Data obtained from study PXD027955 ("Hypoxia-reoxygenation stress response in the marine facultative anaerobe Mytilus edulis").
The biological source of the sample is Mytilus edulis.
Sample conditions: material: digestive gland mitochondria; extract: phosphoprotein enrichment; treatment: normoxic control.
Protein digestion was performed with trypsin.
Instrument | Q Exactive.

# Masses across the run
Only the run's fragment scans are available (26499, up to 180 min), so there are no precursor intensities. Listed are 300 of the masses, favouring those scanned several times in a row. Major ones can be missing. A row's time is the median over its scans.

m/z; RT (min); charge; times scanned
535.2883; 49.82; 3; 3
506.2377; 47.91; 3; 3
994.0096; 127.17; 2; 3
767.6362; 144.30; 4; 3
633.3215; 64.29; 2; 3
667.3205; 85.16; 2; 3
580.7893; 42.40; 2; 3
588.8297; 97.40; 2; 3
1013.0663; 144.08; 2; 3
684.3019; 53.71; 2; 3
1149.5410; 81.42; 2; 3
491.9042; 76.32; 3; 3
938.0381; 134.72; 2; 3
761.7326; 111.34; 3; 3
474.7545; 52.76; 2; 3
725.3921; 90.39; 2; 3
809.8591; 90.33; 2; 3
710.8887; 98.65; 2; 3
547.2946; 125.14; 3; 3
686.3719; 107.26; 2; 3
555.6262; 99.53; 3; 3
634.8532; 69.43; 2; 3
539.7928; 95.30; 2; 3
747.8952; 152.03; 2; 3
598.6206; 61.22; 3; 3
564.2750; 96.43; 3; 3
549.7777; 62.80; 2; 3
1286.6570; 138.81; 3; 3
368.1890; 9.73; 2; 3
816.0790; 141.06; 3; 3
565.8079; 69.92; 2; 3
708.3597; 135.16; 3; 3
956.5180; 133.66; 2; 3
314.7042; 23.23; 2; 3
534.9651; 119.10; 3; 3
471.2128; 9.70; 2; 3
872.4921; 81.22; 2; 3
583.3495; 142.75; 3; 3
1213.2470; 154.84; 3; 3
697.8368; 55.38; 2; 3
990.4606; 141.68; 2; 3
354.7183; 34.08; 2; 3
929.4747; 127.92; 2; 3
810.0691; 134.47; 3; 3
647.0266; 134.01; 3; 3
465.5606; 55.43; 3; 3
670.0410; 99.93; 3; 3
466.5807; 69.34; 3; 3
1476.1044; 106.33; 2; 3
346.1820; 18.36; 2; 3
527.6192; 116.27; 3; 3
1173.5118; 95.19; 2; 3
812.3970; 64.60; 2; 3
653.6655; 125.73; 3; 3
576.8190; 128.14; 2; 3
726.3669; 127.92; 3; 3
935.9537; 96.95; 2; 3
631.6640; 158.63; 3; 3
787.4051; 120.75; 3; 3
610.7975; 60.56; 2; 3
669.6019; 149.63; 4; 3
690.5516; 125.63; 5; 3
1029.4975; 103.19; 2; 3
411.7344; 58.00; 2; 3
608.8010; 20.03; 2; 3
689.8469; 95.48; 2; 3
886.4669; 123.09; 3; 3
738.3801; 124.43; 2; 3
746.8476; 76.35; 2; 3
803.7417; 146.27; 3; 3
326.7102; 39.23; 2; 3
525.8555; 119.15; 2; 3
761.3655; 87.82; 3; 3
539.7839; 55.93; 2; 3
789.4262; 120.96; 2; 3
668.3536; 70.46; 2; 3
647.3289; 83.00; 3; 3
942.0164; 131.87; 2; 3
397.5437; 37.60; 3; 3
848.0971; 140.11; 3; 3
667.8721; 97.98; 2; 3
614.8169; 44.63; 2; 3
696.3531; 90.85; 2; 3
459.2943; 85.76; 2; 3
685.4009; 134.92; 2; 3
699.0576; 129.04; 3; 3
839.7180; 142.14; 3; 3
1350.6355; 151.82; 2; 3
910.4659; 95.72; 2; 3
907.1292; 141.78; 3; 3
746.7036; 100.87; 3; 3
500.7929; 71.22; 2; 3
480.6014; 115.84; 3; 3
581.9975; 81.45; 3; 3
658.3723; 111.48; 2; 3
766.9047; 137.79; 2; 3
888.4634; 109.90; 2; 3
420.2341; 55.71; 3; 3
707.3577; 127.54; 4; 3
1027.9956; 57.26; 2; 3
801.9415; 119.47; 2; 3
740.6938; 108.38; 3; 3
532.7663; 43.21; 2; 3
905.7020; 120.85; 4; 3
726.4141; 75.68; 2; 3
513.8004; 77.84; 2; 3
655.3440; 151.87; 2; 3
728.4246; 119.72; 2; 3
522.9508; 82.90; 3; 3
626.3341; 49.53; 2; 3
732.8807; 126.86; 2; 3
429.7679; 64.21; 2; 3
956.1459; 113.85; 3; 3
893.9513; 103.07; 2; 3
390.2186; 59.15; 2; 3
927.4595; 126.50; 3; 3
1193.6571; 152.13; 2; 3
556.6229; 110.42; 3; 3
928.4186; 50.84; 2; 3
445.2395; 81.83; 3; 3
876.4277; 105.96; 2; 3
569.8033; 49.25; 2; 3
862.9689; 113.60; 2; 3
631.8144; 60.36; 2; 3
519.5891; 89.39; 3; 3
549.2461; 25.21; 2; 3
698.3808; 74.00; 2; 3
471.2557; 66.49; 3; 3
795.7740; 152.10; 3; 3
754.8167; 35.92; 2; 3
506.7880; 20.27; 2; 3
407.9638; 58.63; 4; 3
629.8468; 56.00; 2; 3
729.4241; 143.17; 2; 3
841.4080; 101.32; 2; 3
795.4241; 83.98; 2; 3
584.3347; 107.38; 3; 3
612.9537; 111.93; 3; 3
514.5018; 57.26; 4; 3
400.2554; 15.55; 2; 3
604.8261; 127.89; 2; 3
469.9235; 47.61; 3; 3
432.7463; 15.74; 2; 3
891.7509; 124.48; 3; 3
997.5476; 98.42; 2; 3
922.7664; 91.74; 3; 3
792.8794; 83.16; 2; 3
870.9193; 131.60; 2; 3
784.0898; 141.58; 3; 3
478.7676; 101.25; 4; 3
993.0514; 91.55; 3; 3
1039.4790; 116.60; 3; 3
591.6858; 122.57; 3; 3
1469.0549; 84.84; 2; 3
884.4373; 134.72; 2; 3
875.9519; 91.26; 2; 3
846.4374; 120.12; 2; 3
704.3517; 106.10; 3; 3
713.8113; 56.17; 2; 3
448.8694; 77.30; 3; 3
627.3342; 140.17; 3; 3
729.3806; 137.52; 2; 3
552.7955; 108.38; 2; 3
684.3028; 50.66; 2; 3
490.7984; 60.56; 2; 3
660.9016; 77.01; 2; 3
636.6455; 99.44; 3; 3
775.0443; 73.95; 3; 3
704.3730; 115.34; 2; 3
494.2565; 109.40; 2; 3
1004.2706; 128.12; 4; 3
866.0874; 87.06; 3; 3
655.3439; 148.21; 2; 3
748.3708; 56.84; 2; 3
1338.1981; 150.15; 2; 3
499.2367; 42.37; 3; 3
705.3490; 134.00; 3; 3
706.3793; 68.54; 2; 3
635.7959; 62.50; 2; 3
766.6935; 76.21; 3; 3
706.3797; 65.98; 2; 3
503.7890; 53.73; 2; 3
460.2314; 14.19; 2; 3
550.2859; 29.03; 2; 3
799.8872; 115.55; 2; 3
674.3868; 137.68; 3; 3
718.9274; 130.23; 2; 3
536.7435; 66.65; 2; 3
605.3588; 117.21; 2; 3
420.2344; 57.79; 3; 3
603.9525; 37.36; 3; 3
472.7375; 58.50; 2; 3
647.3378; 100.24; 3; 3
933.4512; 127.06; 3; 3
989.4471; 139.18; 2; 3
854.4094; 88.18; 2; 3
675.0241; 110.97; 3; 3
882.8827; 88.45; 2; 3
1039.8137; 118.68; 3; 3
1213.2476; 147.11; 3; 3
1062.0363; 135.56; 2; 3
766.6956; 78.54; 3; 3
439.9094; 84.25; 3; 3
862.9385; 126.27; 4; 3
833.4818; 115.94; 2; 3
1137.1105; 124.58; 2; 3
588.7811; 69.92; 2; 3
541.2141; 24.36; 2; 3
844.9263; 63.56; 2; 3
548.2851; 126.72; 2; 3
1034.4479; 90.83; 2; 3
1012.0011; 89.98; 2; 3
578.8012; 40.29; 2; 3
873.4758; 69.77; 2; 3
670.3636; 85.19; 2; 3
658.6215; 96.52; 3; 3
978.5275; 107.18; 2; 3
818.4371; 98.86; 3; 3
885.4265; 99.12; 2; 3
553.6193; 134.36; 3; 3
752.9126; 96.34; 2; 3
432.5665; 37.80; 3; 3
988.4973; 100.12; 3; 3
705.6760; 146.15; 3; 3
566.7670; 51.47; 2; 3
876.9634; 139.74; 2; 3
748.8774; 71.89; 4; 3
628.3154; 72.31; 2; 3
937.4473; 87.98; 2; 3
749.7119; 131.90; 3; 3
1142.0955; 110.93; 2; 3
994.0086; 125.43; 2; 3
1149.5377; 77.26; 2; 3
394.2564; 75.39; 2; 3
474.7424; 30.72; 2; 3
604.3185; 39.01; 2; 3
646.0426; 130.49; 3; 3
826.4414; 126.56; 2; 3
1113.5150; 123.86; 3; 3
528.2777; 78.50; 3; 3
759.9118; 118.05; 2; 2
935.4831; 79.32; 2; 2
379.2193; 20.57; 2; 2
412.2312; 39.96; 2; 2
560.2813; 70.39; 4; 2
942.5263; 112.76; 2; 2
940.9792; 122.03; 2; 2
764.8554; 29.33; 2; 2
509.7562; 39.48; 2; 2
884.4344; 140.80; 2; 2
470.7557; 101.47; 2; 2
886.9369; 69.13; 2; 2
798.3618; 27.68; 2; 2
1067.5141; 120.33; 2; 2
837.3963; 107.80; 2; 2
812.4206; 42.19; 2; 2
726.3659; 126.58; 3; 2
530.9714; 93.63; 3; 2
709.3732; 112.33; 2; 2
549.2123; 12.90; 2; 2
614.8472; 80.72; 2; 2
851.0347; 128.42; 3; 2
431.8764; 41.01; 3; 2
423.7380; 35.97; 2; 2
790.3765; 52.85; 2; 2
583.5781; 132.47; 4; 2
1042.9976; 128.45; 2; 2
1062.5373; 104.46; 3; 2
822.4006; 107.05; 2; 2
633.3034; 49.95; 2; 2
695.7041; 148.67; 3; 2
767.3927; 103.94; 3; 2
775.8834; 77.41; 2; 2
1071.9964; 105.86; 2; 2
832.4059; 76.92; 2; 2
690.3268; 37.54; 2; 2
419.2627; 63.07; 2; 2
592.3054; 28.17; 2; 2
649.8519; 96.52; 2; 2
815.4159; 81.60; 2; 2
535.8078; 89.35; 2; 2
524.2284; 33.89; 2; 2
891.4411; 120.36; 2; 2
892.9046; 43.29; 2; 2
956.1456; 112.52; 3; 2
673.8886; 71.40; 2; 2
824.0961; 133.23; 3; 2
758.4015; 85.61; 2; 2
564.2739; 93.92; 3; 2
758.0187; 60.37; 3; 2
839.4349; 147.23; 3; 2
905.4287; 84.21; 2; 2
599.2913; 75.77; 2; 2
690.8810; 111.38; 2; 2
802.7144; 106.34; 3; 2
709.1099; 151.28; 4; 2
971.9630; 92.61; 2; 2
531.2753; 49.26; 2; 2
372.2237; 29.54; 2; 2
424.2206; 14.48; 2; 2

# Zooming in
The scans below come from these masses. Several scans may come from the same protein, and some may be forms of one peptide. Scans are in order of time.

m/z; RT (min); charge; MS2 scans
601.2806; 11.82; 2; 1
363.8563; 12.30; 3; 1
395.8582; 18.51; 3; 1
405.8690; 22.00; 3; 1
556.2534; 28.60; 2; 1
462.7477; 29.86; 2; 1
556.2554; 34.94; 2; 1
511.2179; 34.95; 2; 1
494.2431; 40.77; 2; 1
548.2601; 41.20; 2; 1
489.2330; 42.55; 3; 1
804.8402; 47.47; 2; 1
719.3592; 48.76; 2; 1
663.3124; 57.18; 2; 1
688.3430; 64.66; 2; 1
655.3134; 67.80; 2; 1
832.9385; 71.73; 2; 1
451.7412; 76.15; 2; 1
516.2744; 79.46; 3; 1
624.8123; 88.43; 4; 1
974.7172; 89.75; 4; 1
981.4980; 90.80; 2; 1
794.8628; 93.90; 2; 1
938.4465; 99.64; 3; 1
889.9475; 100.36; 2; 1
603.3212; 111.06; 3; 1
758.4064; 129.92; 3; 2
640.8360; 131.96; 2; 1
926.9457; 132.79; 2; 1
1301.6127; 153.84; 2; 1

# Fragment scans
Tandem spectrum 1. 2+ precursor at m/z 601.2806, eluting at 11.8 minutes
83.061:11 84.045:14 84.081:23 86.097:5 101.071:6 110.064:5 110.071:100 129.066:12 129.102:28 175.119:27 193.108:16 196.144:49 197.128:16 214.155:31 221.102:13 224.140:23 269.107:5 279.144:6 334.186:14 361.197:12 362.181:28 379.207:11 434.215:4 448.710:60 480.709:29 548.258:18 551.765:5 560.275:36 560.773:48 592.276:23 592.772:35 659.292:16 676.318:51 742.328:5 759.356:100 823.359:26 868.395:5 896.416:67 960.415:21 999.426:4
Matched peaks:
- y1, 175.119
- y3, 434.215
- y4, 548.258
- y5, 676.318
- y6, 823.359
- y7, 960.415
- y7++, 480.709
- b3, 379.207
- b7, 896.416
- b7++, 448.710
- y5-NH3, 659.292
- y6-CH4SO, 759.356
- b2-H2O, 224.140
- b3-H2O, 361.197
- b3-NH3, 362.181
- a1, 101.071
- a2, 214.155
- prec-H2O++, 592.276
- prec-NH3++, 592.772
- imm Q-NH3, 84.045
- imm L/I, 86.097
- imm H, 110.071
Putative peptide: QIHM(+15.99)QNQMR
Certainty: 0.99
Alternatives: none close

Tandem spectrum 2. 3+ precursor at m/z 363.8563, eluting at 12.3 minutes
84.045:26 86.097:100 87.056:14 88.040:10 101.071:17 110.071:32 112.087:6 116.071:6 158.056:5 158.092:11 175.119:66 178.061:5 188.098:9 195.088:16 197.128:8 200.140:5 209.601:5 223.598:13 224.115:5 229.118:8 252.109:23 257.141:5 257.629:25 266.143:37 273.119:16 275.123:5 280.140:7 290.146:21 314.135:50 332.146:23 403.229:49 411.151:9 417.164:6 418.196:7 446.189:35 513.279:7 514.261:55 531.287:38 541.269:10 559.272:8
Matched peaks:
- y1, 175.119
- y2, 290.146
- y3, 403.229
- y4, 531.287
- b2, 195.088
- b3, 332.146
- b4, 446.189
- b4++, 223.598
- b5, 559.272
- b5++, 280.140
- y1-NH3, 158.092
- y2-NH3, 273.119
- y4-H2O, 513.279
- y4-NH3, 514.261
- y4-H2O++, 257.141
- b3-H2O, 314.135
- a4, 418.196
- internal HN-CO, 224.115
- internal LD, 229.118
- internal HN, 252.109
- internal HH, 275.123
- imm Q-NH3, 84.045
- imm L/I, 86.097
- imm N, 87.056
- imm D, 88.040
- imm Q, 101.071
- imm H, 110.071
- imm R-NH3, 112.087
Putative peptide: GHHNIQLDR
Certainty: 0.99
Alternatives: none close

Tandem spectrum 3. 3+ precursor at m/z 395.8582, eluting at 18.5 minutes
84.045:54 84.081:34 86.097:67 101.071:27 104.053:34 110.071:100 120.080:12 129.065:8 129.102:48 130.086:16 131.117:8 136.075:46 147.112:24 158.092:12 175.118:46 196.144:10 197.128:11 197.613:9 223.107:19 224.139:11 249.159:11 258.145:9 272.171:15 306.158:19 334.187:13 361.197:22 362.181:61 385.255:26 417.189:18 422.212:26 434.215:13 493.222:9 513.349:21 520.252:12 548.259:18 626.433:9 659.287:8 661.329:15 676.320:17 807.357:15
Relative to scan 1, the neutral mass is about 15.99 Da lighter. The peaks in common include scan 1's y1, y3, y4 and y5. Moved by the same mass: scan 1's y6 to 807.357.
Matched peaks:
- y1, 175.118
- y2, 306.158
- y3, 434.215
- y4, 548.259
- y5, 676.320
- y6, 807.357
- y1-NH3, 158.092
- y3-NH3, 417.189
- y5-NH3, 659.287
- b2-H2O, 224.139
- b3-H2O, 361.197
- b3-NH3, 362.181
- b4-NH3, 493.222
- a1, 101.071
- imm Q-NH3, 84.045
- imm L/I, 86.097
- imm M, 104.053
- imm H, 110.071
Putative peptide: QIHMQNQMR
Certainty: 0.99
Alternatives: none close

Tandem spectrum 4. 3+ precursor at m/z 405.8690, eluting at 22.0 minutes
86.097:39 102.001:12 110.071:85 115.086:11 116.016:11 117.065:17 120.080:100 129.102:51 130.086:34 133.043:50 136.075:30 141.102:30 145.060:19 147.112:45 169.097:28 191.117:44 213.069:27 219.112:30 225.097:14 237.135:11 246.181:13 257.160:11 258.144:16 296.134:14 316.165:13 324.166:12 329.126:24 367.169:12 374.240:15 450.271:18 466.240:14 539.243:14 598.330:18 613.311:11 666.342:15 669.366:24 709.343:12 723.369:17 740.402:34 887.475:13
Matched peaks:
- y1, 147.112
- y3, 374.240
- y5, 598.330
- y6, 669.366
- y7, 740.402
- y8, 887.475
- b3, 329.126
- y1-H2O, 129.102
- y1-NH3, 130.086
- y2-H2O, 257.160
- y2-NH3, 258.144
- y7-NH3, 723.369
- a1, 133.043
- internal PA-CO, 141.102
- internal PA, 169.097
- internal AF-CO, 191.117
- internal AF, 219.112
- internal SH, 225.097
- internal HV, 237.135
- internal ASH, 296.134
- internal PAF, 316.165
- internal SHV, 324.166
- internal AASH, 367.169
- imm H, 110.071
- imm F, 120.080
Putative peptide: C(+57.02)PAFAASHVQK
Certainty: 0.99
Alternatives: none close

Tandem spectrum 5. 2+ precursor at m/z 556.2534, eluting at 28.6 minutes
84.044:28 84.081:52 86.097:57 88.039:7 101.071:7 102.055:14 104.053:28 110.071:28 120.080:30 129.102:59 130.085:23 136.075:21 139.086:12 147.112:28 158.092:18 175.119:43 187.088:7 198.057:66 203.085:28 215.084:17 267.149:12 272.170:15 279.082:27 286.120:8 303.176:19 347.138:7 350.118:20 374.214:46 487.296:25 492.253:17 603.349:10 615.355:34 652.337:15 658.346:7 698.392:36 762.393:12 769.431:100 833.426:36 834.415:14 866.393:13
Matched peaks:
- y1, 175.119
- y3, 303.176
- y4, 374.214
- y5, 487.296
- y6, 615.355
- y7, 762.393
- y8, 833.426
- b2, 279.082
- b3, 350.118
- y1-NH3, 158.092
- y7-CH4SO, 698.392
- y8-CH4SO, 769.431
- b2-CH4SO, 215.084
- b3-CH4SO, 286.120
- internal AM(+15.99)Q, 347.138
- imm Q-NH3, 84.044
- imm L/I, 86.097
- imm Q, 101.071
- imm M, 104.053
Putative peptide: M(+15.99)MAM(+15.99)QIAGAR
Certainty: 0.60
Alternatives: MM(+15.99)AM(+15.99)QIAGAR (prob. 0.35)

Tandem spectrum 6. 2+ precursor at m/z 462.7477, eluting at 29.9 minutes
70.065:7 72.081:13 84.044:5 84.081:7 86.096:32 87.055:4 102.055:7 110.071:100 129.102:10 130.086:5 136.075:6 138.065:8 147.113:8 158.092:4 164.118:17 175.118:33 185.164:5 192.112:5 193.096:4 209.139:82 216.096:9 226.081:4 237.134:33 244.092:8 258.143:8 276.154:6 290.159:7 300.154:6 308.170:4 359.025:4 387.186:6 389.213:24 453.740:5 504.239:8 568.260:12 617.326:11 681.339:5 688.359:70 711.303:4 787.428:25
Matched peaks:
- y1, 175.118
- y3, 389.213
- y4, 504.239
- y5, 617.326
- y6, 688.359
- y7, 787.428
- b2, 237.134
- b3, 308.170
- y1-NH3, 158.092
- b3-H2O, 290.159
- a2, 209.139
- prec-H2O++, 453.740
- internal ALD, 300.154
- imm V, 72.081
- imm L/I, 86.096
- imm H, 110.071
Putative peptide: HVALDVDR
Certainty: 0.99
Alternatives: none close

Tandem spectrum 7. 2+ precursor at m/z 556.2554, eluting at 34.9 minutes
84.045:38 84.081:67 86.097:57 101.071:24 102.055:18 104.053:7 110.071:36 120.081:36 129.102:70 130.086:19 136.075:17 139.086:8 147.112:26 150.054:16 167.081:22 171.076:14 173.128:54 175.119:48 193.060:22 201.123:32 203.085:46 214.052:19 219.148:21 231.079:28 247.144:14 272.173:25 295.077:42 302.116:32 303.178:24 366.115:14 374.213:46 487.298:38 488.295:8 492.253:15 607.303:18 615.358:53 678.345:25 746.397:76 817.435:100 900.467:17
Matched peaks:
- y1, 175.119
- y3, 303.178
- y4, 374.213
- y5, 487.298
- y6, 615.358
- y7, 746.397
- y8, 817.435
- b2, 295.077
- b3, 366.115
- y9-CH4SO, 900.467
- b2-CH4SO, 231.079
- b3-CH4SO, 302.116
- imm Q-NH3, 84.045
- imm L/I, 86.097
- imm Q, 101.071
- imm M, 104.053
Putative peptide: M(+15.99)M(+15.99)AMQIAGAR
Certainty: 0.99
Alternatives: none close

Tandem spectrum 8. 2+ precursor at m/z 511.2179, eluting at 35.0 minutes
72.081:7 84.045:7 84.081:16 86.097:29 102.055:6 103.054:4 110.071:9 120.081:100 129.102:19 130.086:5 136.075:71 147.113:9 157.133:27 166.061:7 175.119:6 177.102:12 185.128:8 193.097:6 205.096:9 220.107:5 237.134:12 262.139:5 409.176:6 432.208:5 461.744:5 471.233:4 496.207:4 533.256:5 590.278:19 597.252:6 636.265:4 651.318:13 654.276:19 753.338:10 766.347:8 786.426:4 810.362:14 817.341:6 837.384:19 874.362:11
Matched peaks:
- y1, 147.113
- y2, 262.139
- y3, 409.176
- y4, 496.207
- y5, 597.252
- y6, 654.276
- y7, 817.341
- y8, 874.362
- b2, 205.096
- y1-H2O, 129.102
- y1-NH3, 130.086
- y4-CH4SO, 432.208
- y5-CH4SO, 533.256
- y6-CH4SO, 590.278
- y6-H2O, 636.265
- y7-CH4SO, 753.338
- y8-CH4SO, 810.362
- a2, 177.102
- imm K-NH3, 84.081
- imm F, 120.081
- imm Y, 136.075
Putative peptide: FGYGTSM(+15.99)DK
Certainty: 0.99
Alternatives: none close

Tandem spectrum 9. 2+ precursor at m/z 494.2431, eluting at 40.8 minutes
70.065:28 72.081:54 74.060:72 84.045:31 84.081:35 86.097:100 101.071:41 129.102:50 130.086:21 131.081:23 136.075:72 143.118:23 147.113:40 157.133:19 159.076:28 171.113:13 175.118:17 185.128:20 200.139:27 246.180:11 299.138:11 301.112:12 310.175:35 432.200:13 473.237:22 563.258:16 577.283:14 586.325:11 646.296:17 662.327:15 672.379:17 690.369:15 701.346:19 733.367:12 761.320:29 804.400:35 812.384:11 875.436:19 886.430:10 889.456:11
Matched peaks:
- y1, 147.113
- y2, 310.175
- y3, 473.237
- y4, 586.325
- y5, 701.346
- y7, 886.430
- b2, 159.076
- y1-H2O, 129.102
- y1-NH3, 130.086
- y6-NH3, 812.384
- a1, 74.060
- a2, 131.081
- internal GQD, 301.112
- imm Q-NH3, 84.045
- imm K-NH3, 84.081
- imm L/I, 86.097
- imm Q, 101.071
- imm Y, 136.075
Putative peptide: TGQDLYYK
Certainty: 0.99
Alternatives: none close

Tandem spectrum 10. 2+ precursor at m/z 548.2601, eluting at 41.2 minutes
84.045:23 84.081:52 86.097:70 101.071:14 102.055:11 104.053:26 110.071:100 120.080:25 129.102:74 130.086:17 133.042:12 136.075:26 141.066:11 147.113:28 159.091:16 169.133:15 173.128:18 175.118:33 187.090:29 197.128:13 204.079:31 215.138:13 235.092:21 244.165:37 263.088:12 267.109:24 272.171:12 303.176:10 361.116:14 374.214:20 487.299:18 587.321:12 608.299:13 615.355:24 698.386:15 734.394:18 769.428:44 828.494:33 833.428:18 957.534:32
Against scan 7, the neutral mass is about 15.99 Da lighter. The peaks in common include scan 7's y1, y3, y4, y5 and y6.
Matched peaks:
- y1, 175.118
- y3, 303.176
- y4, 374.214
- y5, 487.299
- y6, 615.355
- y8, 833.428
- b2, 263.088
- y8-CH4SO, 769.428
- a2, 235.092
- imm Q-NH3, 84.045
- imm L/I, 86.097
- imm Q, 101.071
- imm M, 104.053
Putative peptide: MMAM(+15.99)QIAGAR
Certainty: 0.99
Alternatives: none close

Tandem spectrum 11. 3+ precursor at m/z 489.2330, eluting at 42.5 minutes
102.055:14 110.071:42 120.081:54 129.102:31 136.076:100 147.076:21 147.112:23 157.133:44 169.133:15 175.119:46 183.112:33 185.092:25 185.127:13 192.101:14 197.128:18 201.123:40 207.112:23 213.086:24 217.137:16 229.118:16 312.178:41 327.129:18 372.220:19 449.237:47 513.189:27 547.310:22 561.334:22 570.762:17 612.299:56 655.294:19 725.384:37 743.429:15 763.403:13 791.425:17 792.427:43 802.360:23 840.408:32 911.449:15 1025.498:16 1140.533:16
Matched peaks:
- y1, 175.119
- y2, 312.178
- y3, 449.237
- y4, 612.299
- y5, 725.384
- y6, 840.408
- y7, 911.449
- y8, 1025.498
- y9++, 570.762
- b2, 229.118
- a2, 201.123
- internal DP-CO, 185.092
- internal DP, 213.086
- internal PDN, 327.129
- imm H, 110.071
- imm Y, 136.076
Putative peptide: LDPDNADIYHHR
Certainty: 0.99
Alternatives: none close

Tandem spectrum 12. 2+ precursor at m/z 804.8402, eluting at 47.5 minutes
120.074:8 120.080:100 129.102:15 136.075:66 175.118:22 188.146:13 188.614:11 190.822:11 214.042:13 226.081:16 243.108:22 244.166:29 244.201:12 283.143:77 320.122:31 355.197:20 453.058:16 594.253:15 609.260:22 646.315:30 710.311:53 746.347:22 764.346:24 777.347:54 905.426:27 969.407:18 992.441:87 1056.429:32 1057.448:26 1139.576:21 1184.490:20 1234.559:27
Matched peaks:
- y1, 175.118
- y5, 609.260
- y6, 710.311
- y8, 969.407
- y9, 1056.429
- y10, 1184.490
- b9, 1057.448
- y6-CH4SO, 646.315
- y7-CH4SO, 777.347
- y9-CH4SO, 992.441
- a2, 283.143
- internal NQ, 243.108
- imm F, 120.080
- imm Y, 136.075
Putative peptide: FYNQSQMTGEM(+15.99)TR
Certainty: 0.99
Alternatives: none close

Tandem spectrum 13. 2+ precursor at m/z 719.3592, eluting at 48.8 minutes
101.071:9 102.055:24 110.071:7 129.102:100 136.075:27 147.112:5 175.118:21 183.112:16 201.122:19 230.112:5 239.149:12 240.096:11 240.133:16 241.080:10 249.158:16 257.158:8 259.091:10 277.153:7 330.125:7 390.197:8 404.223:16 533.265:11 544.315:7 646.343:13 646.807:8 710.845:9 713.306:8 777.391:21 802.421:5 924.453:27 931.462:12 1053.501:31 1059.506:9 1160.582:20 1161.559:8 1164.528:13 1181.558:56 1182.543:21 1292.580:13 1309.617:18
Matched peaks:
- y1, 175.118
- y3, 404.223
- y4, 533.265
- y5, 646.343
- y6, 777.391
- y7, 924.453
- y8, 1053.501
- y9, 1181.558
- y10, 1309.617
- b2, 257.158
- y9-NH3, 1164.528
- y10-NH3, 1292.580
- y10-NH3++, 646.807
- b2-H2O, 239.149
- b2-NH3, 240.133
- prec-NH3++, 710.845
- internal TQ, 230.112
- imm Q, 101.071
- imm E, 102.055
Putative peptide: KQQEFMLETQR
Certainty: 0.99
Alternatives: none close

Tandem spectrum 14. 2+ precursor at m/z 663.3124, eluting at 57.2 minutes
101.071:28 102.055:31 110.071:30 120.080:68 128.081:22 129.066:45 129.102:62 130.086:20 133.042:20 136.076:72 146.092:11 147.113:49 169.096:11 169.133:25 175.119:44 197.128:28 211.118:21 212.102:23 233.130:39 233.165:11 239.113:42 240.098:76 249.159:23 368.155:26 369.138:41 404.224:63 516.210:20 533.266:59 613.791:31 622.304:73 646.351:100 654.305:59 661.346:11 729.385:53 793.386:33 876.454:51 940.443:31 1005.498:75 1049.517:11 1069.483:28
Relative to scan 13, this peptide measures about 112.09 Da lighter. Shared peaks include scan 13's y1, y3, y4 and y5.
Matched peaks:
- y1, 175.119
- y3, 404.224
- y4, 533.266
- y5, 646.351
- y6, 793.386
- y6-CH4SO, 729.385
- y7-CH4SO, 876.454
- y8-CH4SO, 1005.498
- b2-H2O, 239.113
- b2-NH3, 240.098
- b3-H2O, 368.155
- b3-NH3, 369.138
- b4-NH3, 516.210
- a1, 101.071
- prec-H2O++, 654.305
- imm E, 102.055
- imm F, 120.080
Putative peptide: QQEFM(+15.99)LETQR
Certainty: 0.99
Alternatives: none close

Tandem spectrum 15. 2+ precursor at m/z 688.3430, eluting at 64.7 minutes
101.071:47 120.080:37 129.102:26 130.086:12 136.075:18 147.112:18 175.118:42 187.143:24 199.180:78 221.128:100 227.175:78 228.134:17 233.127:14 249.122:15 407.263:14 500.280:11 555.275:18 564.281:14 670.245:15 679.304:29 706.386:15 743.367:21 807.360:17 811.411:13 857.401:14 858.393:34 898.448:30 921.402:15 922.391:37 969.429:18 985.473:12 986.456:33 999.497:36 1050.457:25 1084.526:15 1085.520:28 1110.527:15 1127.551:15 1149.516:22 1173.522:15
Matched peaks:
- y1, 147.112
- y3, 407.263
- y7, 811.411
- y8, 898.448
- y9, 999.497
- y10, 1127.551
- y10++, 564.281
- b2, 249.122
- y1-H2O, 129.102
- y1-NH3, 130.086
- y10-NH3, 1110.527
- y10-H2O++, 555.275
- a2, 221.128
- imm Q, 101.071
- imm F, 120.080
Putative peptide: TFQTSSSTEFIK
Certainty: 0.99
Alternatives: none close

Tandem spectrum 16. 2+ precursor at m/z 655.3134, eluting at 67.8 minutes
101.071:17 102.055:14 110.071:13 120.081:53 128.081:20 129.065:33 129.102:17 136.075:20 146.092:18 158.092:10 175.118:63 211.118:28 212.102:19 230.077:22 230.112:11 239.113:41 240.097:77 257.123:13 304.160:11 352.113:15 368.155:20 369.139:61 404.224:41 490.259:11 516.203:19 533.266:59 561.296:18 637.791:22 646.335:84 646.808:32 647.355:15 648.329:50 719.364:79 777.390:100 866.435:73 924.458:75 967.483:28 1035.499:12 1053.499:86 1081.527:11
Against scan 14, this peptide measures about 16.00 Da lighter. The peaks in common include scan 14's y1, y3 and y4. Moved by the same mass: scan 14's y6 to 777.390.
Matched peaks:
- y1, 175.118
- y3, 404.224
- y4, 533.266
- y6, 777.390
- y7, 924.458
- y8, 1053.499
- b2, 257.123
- y1-NH3, 158.092
- y8-H2O, 1035.499
- b2-H2O, 239.113
- b2-NH3, 240.097
- b3-H2O, 368.155
- b3-NH3, 369.139
- b4-NH3, 516.203
- a1, 101.071
- internal TQ-H2O, 212.102
- internal TQ, 230.112
- imm E, 102.055
- imm F, 120.081
Putative peptide: QQEFMLETQR
Certainty: 0.99
Alternatives: none close

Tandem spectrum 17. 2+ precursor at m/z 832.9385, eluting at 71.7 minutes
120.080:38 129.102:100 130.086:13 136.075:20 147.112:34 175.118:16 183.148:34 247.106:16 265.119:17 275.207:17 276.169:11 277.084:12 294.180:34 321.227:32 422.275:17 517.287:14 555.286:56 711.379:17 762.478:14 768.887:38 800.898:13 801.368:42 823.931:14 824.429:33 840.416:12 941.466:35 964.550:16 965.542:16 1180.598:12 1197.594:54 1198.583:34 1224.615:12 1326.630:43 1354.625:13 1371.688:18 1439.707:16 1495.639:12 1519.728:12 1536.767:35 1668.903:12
Matched peaks:
- y1, 147.112
- y2, 294.180
- y5, 555.286
- y7, 711.379
- y8, 840.416
- y9, 941.466
- y12, 1197.594
- y13, 1326.630
- y14, 1439.707
- y15, 1536.767
- y15++, 768.887
- b13, 1224.615
- b14, 1371.688
- y1-H2O, 129.102
- y1-NH3, 130.086
- y2-H2O, 276.169
- y15-NH3, 1519.728
- b3-H2O, 321.227
- prec-H2O++, 823.931
- prec-NH3++, 824.429
- imm F, 120.080
Putative peptide: KPIEGAQTEGVGGFFK
Certainty: 0.99
Alternatives: none close

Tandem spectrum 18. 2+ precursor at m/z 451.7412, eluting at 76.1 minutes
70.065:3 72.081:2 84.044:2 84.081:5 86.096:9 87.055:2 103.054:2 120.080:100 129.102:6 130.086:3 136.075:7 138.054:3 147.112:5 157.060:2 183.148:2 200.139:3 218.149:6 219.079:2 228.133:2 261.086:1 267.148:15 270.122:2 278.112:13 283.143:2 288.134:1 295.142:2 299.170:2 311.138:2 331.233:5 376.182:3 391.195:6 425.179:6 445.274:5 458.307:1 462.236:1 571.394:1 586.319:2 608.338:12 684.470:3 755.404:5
Matched peaks:
- y1, 147.112
- y2, 218.149
- y3, 331.233
- y4, 445.274
- y5, 608.338
- y6, 755.404
- b2, 295.142
- y1-H2O, 129.102
- y1-NH3, 130.086
- y2-H2O, 200.139
- a2, 267.148
- internal NL, 228.133
- internal YN, 278.112
- internal FY-CO, 283.143
- internal NLA, 299.170
- internal FY, 311.138
- internal YNL, 391.195
- internal FYN, 425.179
- internal YNLA, 462.236
- imm K-NH3, 84.081
- imm L/I, 86.096
- imm N, 87.055
- imm F, 120.080
- imm Y, 136.075
Putative peptide: FFYNLAK
Certainty: 0.99
Alternatives: none close

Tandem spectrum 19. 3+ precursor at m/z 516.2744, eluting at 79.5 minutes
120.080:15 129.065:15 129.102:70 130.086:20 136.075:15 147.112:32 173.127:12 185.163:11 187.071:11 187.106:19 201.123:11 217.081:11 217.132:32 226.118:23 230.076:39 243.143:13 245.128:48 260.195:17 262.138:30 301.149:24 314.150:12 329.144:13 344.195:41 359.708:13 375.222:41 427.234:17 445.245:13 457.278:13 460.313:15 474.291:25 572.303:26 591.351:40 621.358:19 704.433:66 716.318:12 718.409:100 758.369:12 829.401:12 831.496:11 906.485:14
Matched peaks:
- y1, 147.112
- y2, 262.138
- y3, 375.222
- y4, 474.291
- y5, 621.358
- y6, 718.409
- y6++, 359.708
- y7, 831.496
- b2, 129.065
- b7, 716.318
- b8, 829.401
- y1-H2O, 129.102
- y1-NH3, 130.086
- internal PFV, 344.195
- internal IPFV, 457.278
- internal PFVLD, 572.303
- imm F, 120.080
Putative peptide: AGESENKIPFVLDK
Certainty: 0.99
Alternatives: none close

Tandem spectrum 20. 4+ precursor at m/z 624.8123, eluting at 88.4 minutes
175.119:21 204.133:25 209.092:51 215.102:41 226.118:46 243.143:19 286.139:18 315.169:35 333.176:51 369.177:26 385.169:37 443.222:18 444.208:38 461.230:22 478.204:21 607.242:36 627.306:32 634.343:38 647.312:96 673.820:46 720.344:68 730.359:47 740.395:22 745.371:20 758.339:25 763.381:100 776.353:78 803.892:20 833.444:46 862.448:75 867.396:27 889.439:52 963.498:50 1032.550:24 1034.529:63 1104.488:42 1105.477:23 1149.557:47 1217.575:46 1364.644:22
Matched peaks:
- y2, 204.133
- y3, 333.176
- y4, 461.230
- y5, 647.312
- y6, 776.353
- y7, 889.439
- b2, 243.143
- b6, 627.306
- b7, 740.395
- b11, 1217.575
- b12++, 673.820
- b13++, 730.359
- b14++, 803.892
- y4-H2O, 443.222
- y4-NH3, 444.208
- y6-H2O, 758.339
- b2-NH3, 226.118
- internal PASE, 385.169
- internal PQHD, 478.204
- internal PQHDE, 607.242
Putative peptide: NKPASEIPQHDELFLEWQEGK selected as M+1
Certainty: 0.99
Alternatives: none close

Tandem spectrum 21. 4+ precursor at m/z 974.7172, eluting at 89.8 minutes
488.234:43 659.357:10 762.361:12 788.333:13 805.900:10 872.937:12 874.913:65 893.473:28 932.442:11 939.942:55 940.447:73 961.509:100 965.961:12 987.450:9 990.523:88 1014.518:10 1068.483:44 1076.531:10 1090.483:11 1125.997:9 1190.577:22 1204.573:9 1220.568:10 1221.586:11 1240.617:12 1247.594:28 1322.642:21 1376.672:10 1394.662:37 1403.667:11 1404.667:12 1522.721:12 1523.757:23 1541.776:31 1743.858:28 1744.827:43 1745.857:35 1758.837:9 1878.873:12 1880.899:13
Matched peaks:
- y5, 659.357
- y7, 893.473
- y8, 990.523
- y10, 1221.586
- y11, 1322.642
- y13, 1522.721
- y17, 1878.873
- y17++, 939.942
- y19++, 1068.483
- b9, 1014.518
- b11, 1240.617
- b12, 1403.667
- b15, 1758.837
- y10-NH3, 1204.573
- y17++ iso1, 940.447
- b12 iso1, 1404.667
Putative peptide: VTLPYTHTTPEYLQNPC(+57.02)PGDSSLTC(+57.02)APPHSFLHR selected as M+2
Certainty: 0.70
Alternatives: VTLPYTHTTPEYLQN(+0.98)PC(+57.02)PGDSSLTC(+57.02)APPHSFLHR selected as M+1 (prob. 0.15)

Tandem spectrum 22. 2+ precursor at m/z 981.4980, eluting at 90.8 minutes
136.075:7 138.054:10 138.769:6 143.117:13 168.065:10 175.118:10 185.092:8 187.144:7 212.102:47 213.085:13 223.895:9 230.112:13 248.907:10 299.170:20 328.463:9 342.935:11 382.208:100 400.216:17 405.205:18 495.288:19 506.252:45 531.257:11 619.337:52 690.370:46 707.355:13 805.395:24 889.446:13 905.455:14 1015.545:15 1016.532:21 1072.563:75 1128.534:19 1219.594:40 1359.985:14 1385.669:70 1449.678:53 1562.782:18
Matched peaks:
- y4, 405.205
- y5, 506.252
- y6, 619.337
- y7, 690.370
- y8, 805.395
- y10, 1015.545
- y11, 1072.563
- y12, 1219.594
- y14, 1449.678
- y15, 1562.782
- b3, 299.170
- b4, 400.216
- b4-H2O, 382.208
- b5-H2O, 495.288
- a2, 143.117
- internal QT-H2O, 212.102
- internal QT, 230.112
Putative peptide: AVQTITEM(+15.99)GPIDALTGNSK
Certainty: 0.99
Alternatives: none close

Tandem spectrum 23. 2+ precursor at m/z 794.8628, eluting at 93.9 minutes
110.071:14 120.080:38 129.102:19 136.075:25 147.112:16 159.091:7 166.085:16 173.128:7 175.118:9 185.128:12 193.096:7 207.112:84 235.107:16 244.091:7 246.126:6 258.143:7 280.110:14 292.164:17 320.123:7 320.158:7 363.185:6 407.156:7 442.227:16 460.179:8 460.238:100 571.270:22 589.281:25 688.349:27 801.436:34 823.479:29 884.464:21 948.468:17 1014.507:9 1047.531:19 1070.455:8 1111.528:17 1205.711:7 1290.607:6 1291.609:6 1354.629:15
Matched peaks:
- y1, 147.112
- y3, 363.185
- y4, 460.238
- y5, 589.281
- y6, 688.349
- y7, 801.436
- y8, 948.468
- y9, 1111.528
- b2, 235.107
- b4, 407.156
- y1-H2O, 129.102
- y2-H2O, 258.143
- y4-H2O, 442.227
- y5-H2O, 571.270
- y8-CH4SO, 884.464
- y9-CH4SO, 1047.531
- b5-H2O, 460.179
- a2, 207.112
- internal GDA, 244.091
- internal FGD, 320.123
- imm F, 120.080
- imm Y, 136.075
Putative peptide: SFGDAYM(+15.99)LVEPSEK
Certainty: 0.99
Alternatives: none close

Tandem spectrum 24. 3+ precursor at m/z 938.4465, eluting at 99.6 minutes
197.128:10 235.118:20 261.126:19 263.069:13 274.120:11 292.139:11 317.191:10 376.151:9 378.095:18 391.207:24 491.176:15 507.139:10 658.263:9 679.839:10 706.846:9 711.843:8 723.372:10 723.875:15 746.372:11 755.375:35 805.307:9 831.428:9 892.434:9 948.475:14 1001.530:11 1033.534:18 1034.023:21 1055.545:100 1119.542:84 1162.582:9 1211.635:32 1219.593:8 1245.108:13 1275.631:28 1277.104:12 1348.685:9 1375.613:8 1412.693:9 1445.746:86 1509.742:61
Matched peaks:
- y3, 317.191
- y10, 1119.542
- y12, 1275.631
- y13, 1412.693
- y13++, 706.846
- y14, 1509.742
- y14++, 755.375
- y17++, 948.475
- y19++, 1033.534
- y22++, 1219.593
- y23++, 1277.104
- b2, 261.126
- b3, 376.151
- b4, 491.176
- b7, 805.307
- y10-CH4SO, 1055.545
- y12-CH4SO, 1211.635
- y13-CH4SO, 1348.685
- y14-CH4SO, 1445.746
- y14-CH4SO++, 723.372
- y14-H2O++, 746.372
- y19-CH4SO++, 1001.530
- y23-CH4SO++, 1245.108
- b2-CH4SO, 197.128
- internal PH, 235.118
- internal M(+15.99)D, 263.069
- internal LC(+57.02), 274.120
- internal PHG, 292.139
- internal M(+15.99)DD, 378.095
- internal PHGV, 391.207
- internal M(+15.99)DDE, 507.139
- y14-CH4SO++ iso1, 723.875
Putative peptide: IM(+15.99)DDEQGLLC(+57.02)IPHGVPTM(+15.99)QSIEAAR
Certainty: 0.90
Alternatives: none close

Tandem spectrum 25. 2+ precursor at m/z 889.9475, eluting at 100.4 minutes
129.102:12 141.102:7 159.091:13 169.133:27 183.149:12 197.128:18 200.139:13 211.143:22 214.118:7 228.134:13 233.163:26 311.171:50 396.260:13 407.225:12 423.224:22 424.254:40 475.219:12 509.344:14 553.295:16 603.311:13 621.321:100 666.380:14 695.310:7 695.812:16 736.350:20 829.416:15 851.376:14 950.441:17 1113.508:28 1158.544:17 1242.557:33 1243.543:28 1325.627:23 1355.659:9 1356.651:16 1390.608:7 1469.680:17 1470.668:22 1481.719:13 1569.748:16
Matched peaks:
- y3, 423.224
- y5, 621.321
- y6, 736.350
- y7, 851.376
- y8, 950.441
- y9, 1113.508
- y10, 1242.557
- y12, 1469.680
- b2, 211.143
- b4, 424.254
- b6, 666.380
- b12, 1356.651
- y1-H2O, 129.102
- y5-H2O, 603.311
- b4-NH3, 407.225
- a2, 183.149
- a4, 396.260
- internal PV-CO, 169.133
- internal PV, 197.128
- internal NI-CO, 200.139
- internal VN, 214.118
- internal NI, 228.134
- internal PVN, 311.171
- internal PTFE, 475.219
- internal PVNIE, 553.295
Putative peptide: IPVNIEYVDDPTFEK
Certainty: 0.99
Alternatives: none close

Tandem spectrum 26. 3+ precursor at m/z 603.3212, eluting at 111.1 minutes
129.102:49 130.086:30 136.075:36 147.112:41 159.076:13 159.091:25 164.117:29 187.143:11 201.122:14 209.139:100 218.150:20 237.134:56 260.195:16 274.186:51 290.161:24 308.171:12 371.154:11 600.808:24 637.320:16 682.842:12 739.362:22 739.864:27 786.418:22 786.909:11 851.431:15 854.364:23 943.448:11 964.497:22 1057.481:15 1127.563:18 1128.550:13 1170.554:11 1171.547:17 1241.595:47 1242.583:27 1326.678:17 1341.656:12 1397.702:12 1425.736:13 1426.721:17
Matched peaks:
- y1, 147.112
- y2, 218.150
- y13++, 786.418
- b2, 237.134
- b3, 308.171
- b10++, 600.808
- b12++, 739.362
- y1-H2O, 129.102
- y1-NH3, 130.086
- y2-NH3, 201.122
- b3-H2O, 290.161
- a2, 209.139
- imm Y, 136.075
- b12++ iso1, 739.864
Putative peptide: HVALDVDRFFYNLAK
Certainty: 0.90
Alternatives: none close

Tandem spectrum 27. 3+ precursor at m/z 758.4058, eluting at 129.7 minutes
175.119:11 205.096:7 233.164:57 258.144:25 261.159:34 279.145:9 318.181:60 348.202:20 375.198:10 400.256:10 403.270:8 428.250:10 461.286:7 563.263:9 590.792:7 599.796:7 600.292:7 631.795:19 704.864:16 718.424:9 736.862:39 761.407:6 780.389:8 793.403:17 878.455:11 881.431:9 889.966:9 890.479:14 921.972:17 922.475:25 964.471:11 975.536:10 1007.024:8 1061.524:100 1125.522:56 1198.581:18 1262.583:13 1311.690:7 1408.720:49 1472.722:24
Matched peaks:
- y1, 175.119
- y3, 375.198
- y6, 780.389
- y7, 881.431
- y9, 1125.522
- y9++, 563.263
- y10, 1262.583
- y10++, 631.795
- y12, 1472.722
- y12++, 736.862
- y13++, 793.403
- y15++, 878.455
- y16++, 921.972
- y18++, 1007.024
- b2, 261.159
- b3, 318.181
- y5-NH3, 600.292
- y8-CH4SO, 964.471
- y9-CH4SO, 1061.524
- y10-CH4SO, 1198.581
- y10-CH4SO++, 599.796
- y12-CH4SO, 1408.720
- y12-CH4SO++, 704.864
- y13-CH4SO++, 761.407
- a2, 233.164
- internal FG, 205.096
- internal GLS, 258.144
- internal PIH, 348.202
- internal LPIH, 461.286
- y16++ iso1, 922.475
Putative peptide: LFGLSGLLPIHPM(+15.99)TYIEAER
Certainty: 0.99
Alternatives: none close

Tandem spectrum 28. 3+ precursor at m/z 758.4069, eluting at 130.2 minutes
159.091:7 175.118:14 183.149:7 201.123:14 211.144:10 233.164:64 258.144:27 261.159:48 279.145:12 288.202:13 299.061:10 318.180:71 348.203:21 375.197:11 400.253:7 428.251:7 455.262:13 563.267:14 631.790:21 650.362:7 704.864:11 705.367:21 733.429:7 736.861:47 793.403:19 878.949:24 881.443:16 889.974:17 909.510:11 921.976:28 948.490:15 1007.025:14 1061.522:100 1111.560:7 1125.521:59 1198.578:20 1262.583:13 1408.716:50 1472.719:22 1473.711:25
The same precursor as scan 27. The peaks in common include scan 27's y9++, y10, y10++, y12, y12++, y13++, y16++ and y18++.
Matched peaks:
- y1, 175.118
- y3, 375.197
- y7, 881.443
- y9, 1125.521
- y9++, 563.267
- y10, 1262.583
- y10++, 631.790
- y12, 1472.719
- y12++, 736.861
- y13++, 793.403
- y16++, 921.976
- y18++, 1007.025
- b2, 261.159
- b3, 318.180
- y9-CH4SO, 1061.522
- y10-CH4SO, 1198.578
- y12-CH4SO, 1408.716
- y12-CH4SO++, 704.864
- y16-CH4SO++, 889.974
- a2, 233.164
- internal LP-CO, 183.149
- internal LS, 201.123
- internal LP, 211.144
- internal GLS, 258.144
- internal PIH, 348.203
- y12 iso1, 1473.711
Putative peptide: LFGLSGLLPIHPM(+15.99)TYIEAER
Certainty: 0.99
Alternatives: none close

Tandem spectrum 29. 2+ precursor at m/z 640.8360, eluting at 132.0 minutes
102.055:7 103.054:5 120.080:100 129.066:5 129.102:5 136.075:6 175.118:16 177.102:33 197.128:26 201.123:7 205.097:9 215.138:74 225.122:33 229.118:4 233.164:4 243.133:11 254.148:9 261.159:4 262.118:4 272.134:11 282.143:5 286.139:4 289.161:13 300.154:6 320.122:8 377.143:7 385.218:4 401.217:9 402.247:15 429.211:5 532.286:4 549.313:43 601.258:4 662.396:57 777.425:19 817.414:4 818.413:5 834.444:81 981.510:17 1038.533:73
Matched peaks:
- y1, 175.118
- y2, 289.161
- y3, 402.247
- y4, 549.313
- y5, 662.396
- y6, 777.425
- y7, 834.444
- y8, 981.510
- y9, 1038.533
- b2, 243.133
- b3, 300.154
- y2-NH3, 272.134
- y3-NH3, 385.218
- y4-NH3, 532.286
- y7-NH3, 817.414
- b2-H2O, 225.122
- b3-H2O, 282.143
- b4-H2O, 429.211
- b6-H2O, 601.258
- a1, 102.055
- a2, 215.138
- internal GF-CO, 177.102
- internal DI-CO, 201.123
- internal GF, 205.097
- internal DI, 229.118
- internal IF-CO, 233.164
- internal IF, 261.159
- internal GFG, 262.118
- internal GDI, 286.139
- internal FGD, 320.122
- internal GFGD, 377.143
- imm F, 120.080
Putative peptide: ELGFGDIFLNR
Certainty: 0.99
Alternatives: none close

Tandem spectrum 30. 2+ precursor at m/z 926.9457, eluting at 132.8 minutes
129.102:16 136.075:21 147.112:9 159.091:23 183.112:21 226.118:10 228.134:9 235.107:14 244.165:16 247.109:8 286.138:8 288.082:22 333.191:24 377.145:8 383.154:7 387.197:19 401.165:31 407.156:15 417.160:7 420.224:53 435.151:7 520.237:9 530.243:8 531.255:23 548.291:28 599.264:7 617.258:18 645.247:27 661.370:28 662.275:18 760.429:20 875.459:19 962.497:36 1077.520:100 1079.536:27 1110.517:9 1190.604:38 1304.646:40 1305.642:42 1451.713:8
Matched peaks:
- y1, 147.112
- y2, 333.191
- y3, 420.224
- y5, 661.370
- y6, 760.429
- y7, 875.459
- y8, 962.497
- y9, 1077.520
- y10, 1190.604
- y11, 1304.646
- y12, 1451.713
- b3, 286.138
- b4, 401.165
- b6, 662.275
- y1-H2O, 129.102
- y4-NH3, 531.255
- b4-H2O, 383.154
- b6-NH3, 645.247
- internal NI, 228.134
- internal GDD, 288.082
- internal DFN, 377.145
- internal DSDV, 417.160
- internal GDDF, 435.151
- imm W, 159.091
- y11 iso1, 1305.642
Putative peptide: IGDDFNIDSDVLQSWK selected as M+1
Certainty: 0.99
Alternatives: none close

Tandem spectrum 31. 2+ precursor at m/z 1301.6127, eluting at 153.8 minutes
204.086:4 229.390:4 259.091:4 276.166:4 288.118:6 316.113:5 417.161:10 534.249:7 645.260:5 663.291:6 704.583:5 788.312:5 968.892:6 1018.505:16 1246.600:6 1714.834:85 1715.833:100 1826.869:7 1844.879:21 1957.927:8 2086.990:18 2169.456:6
Matched peaks: none made
Putative peptide: unknown

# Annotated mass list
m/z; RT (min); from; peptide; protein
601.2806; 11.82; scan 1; QIHM(+15.99)QNQMR; Plasminogen receptor (KT) (A0A8S3QFW2)
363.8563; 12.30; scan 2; GHHNIQLDR; TOM70 (A0A8S3U2T2)
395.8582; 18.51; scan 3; QIHMQNQMR; Plasminogen receptor (KT) (A0A8S3QFW2)
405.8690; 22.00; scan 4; C(+57.02)PAFAASHVQK; TOM70 (A0A8S3U2T2)
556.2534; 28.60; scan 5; M(+15.99)MAM(+15.99)QIAGAR (site uncertain); Plasminogen receptor (KT) (A0A8S3QFW2)
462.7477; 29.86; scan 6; HVALDVDR; Small ribosomal subunit protein bS16m (A0A8S3TDY9)
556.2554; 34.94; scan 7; M(+15.99)M(+15.99)AMQIAGAR; Plasminogen receptor (KT) (A0A8S3QFW2)
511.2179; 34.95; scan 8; FGYGTSM(+15.99)DK; Integrin beta (A0A8S3T154)
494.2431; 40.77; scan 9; TGQDLYYK; VPS13A_C (A0A8S3SSJ1)
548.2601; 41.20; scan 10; MMAM(+15.99)QIAGAR; Plasminogen receptor (KT) (A0A8S3QFW2)
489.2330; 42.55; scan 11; LDPDNADIYHHR; TOM70 (A0A8S3U2T2)
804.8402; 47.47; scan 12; FYNQSQMTGEM(+15.99)TR; VPS13A_C (A0A8S3SSJ1)
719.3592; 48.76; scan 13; KQQEFMLETQR; Plasminogen receptor (KT) (A0A8S3QFW2)
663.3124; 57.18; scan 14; QQEFM(+15.99)LETQR; Plasminogen receptor (KT) (A0A8S3QFW2)
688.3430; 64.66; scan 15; TFQTSSSTEFIK; IPT/TIG domain-containing protein (A0A8S3R8J3)
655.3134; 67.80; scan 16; QQEFMLETQR; Plasminogen receptor (KT) (A0A8S3QFW2)
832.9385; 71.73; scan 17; KPIEGAQTEGVGGFFK; a variant or close relative of VPS13A_C (A0A8S3SSJ1)
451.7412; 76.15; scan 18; FFYNLAK; Small ribosomal subunit protein bS16m (A0A8S3TDY9)
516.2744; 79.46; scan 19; AGESENKIPFVLDK; VPS13A_C (A0A8S3SSJ1)
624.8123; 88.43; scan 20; NKPASEIPQHDELFLEWQEGK selected as M+1; IPT/TIG domain-containing protein (A0A8S3R8J3)
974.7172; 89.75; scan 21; VTLPYTHTTPEYLQNPC(+57.02)PGDSSLTC(+57.02)APPHSFLHR selected as M+2 (uncertain); Integrin beta (A0A8S3T154)
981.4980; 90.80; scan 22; AVQTITEM(+15.99)GPIDALTGNSK; IPT/TIG domain-containing protein (A0A8S3R8J3)
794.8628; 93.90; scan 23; SFGDAYM(+15.99)LVEPSEK; VPS13A_C (A0A8S3SSJ1)
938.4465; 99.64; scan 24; IM(+15.99)DDEQGLLC(+57.02)IPHGVPTM(+15.99)QSIEAAR; Plasminogen receptor (KT) (A0A8S3QFW2)
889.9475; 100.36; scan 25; IPVNIEYVDDPTFEK; IPT/TIG domain-containing protein (A0A8S3R8J3)
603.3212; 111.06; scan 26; HVALDVDRFFYNLAK; Small ribosomal subunit protein bS16m (A0A8S3TDY9)
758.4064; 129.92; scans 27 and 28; LFGLSGLLPIHPM(+15.99)TYIEAER; Small ribosomal subunit protein bS16m (A0A8S3TDY9)
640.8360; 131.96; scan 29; ELGFGDIFLNR; IPT/TIG domain-containing protein (A0A8S3R8J3)
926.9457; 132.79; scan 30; IGDDFNIDSDVLQSWK selected as M+1; IPT/TIG domain-containing protein (A0A8S3R8J3)
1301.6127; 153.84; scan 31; unassigned; -

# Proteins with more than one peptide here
- Scans 1, 3, 5, 7, 10, 13, 14, 16 and 24: 5 peptides of Plasminogen receptor (KT) (MEDL_8679, A0A8S3QFW2). These scans cover residues 15-25, 31-39, 42-51 and 113-137 of its 153 residues.
- Scans 2, 4 and 11: 3 peptides of TOM70 (MEDL_47687, A0A8S3U2T2). These scans cover residues 49-60, 204-212 and 227-237 of its 415 residues.
- Scans 6, 18, 26, 27 and 28: 4 peptides of Small ribosomal subunit protein bS16m (MEDL_42595, A0A8S3TDY9). These scans cover residues 105-119 and 130-149 of its 908 residues.
- Scans 8 and 21: 2 peptides of Integrin beta (MEDL_40100, A0A8S3T154). These scans cover residues 284-326 of its 368 residues.
- Scans 9, 12, 17, 19 and 23: 5 peptides of VPS13A_C (MEDL_35130, A0A8S3SSJ1) or of its close relatives.
- Scans 15, 20, 22, 25, 29 and 30: 6 peptides of IPT/TIG domain-containing protein (MEDL_17794, A0A8S3R8J3). These scans cover residues 549-560, 672-686, 1005-1023, 1079-1099, 1199-1209 and 1248-1263 of its 1404 residues.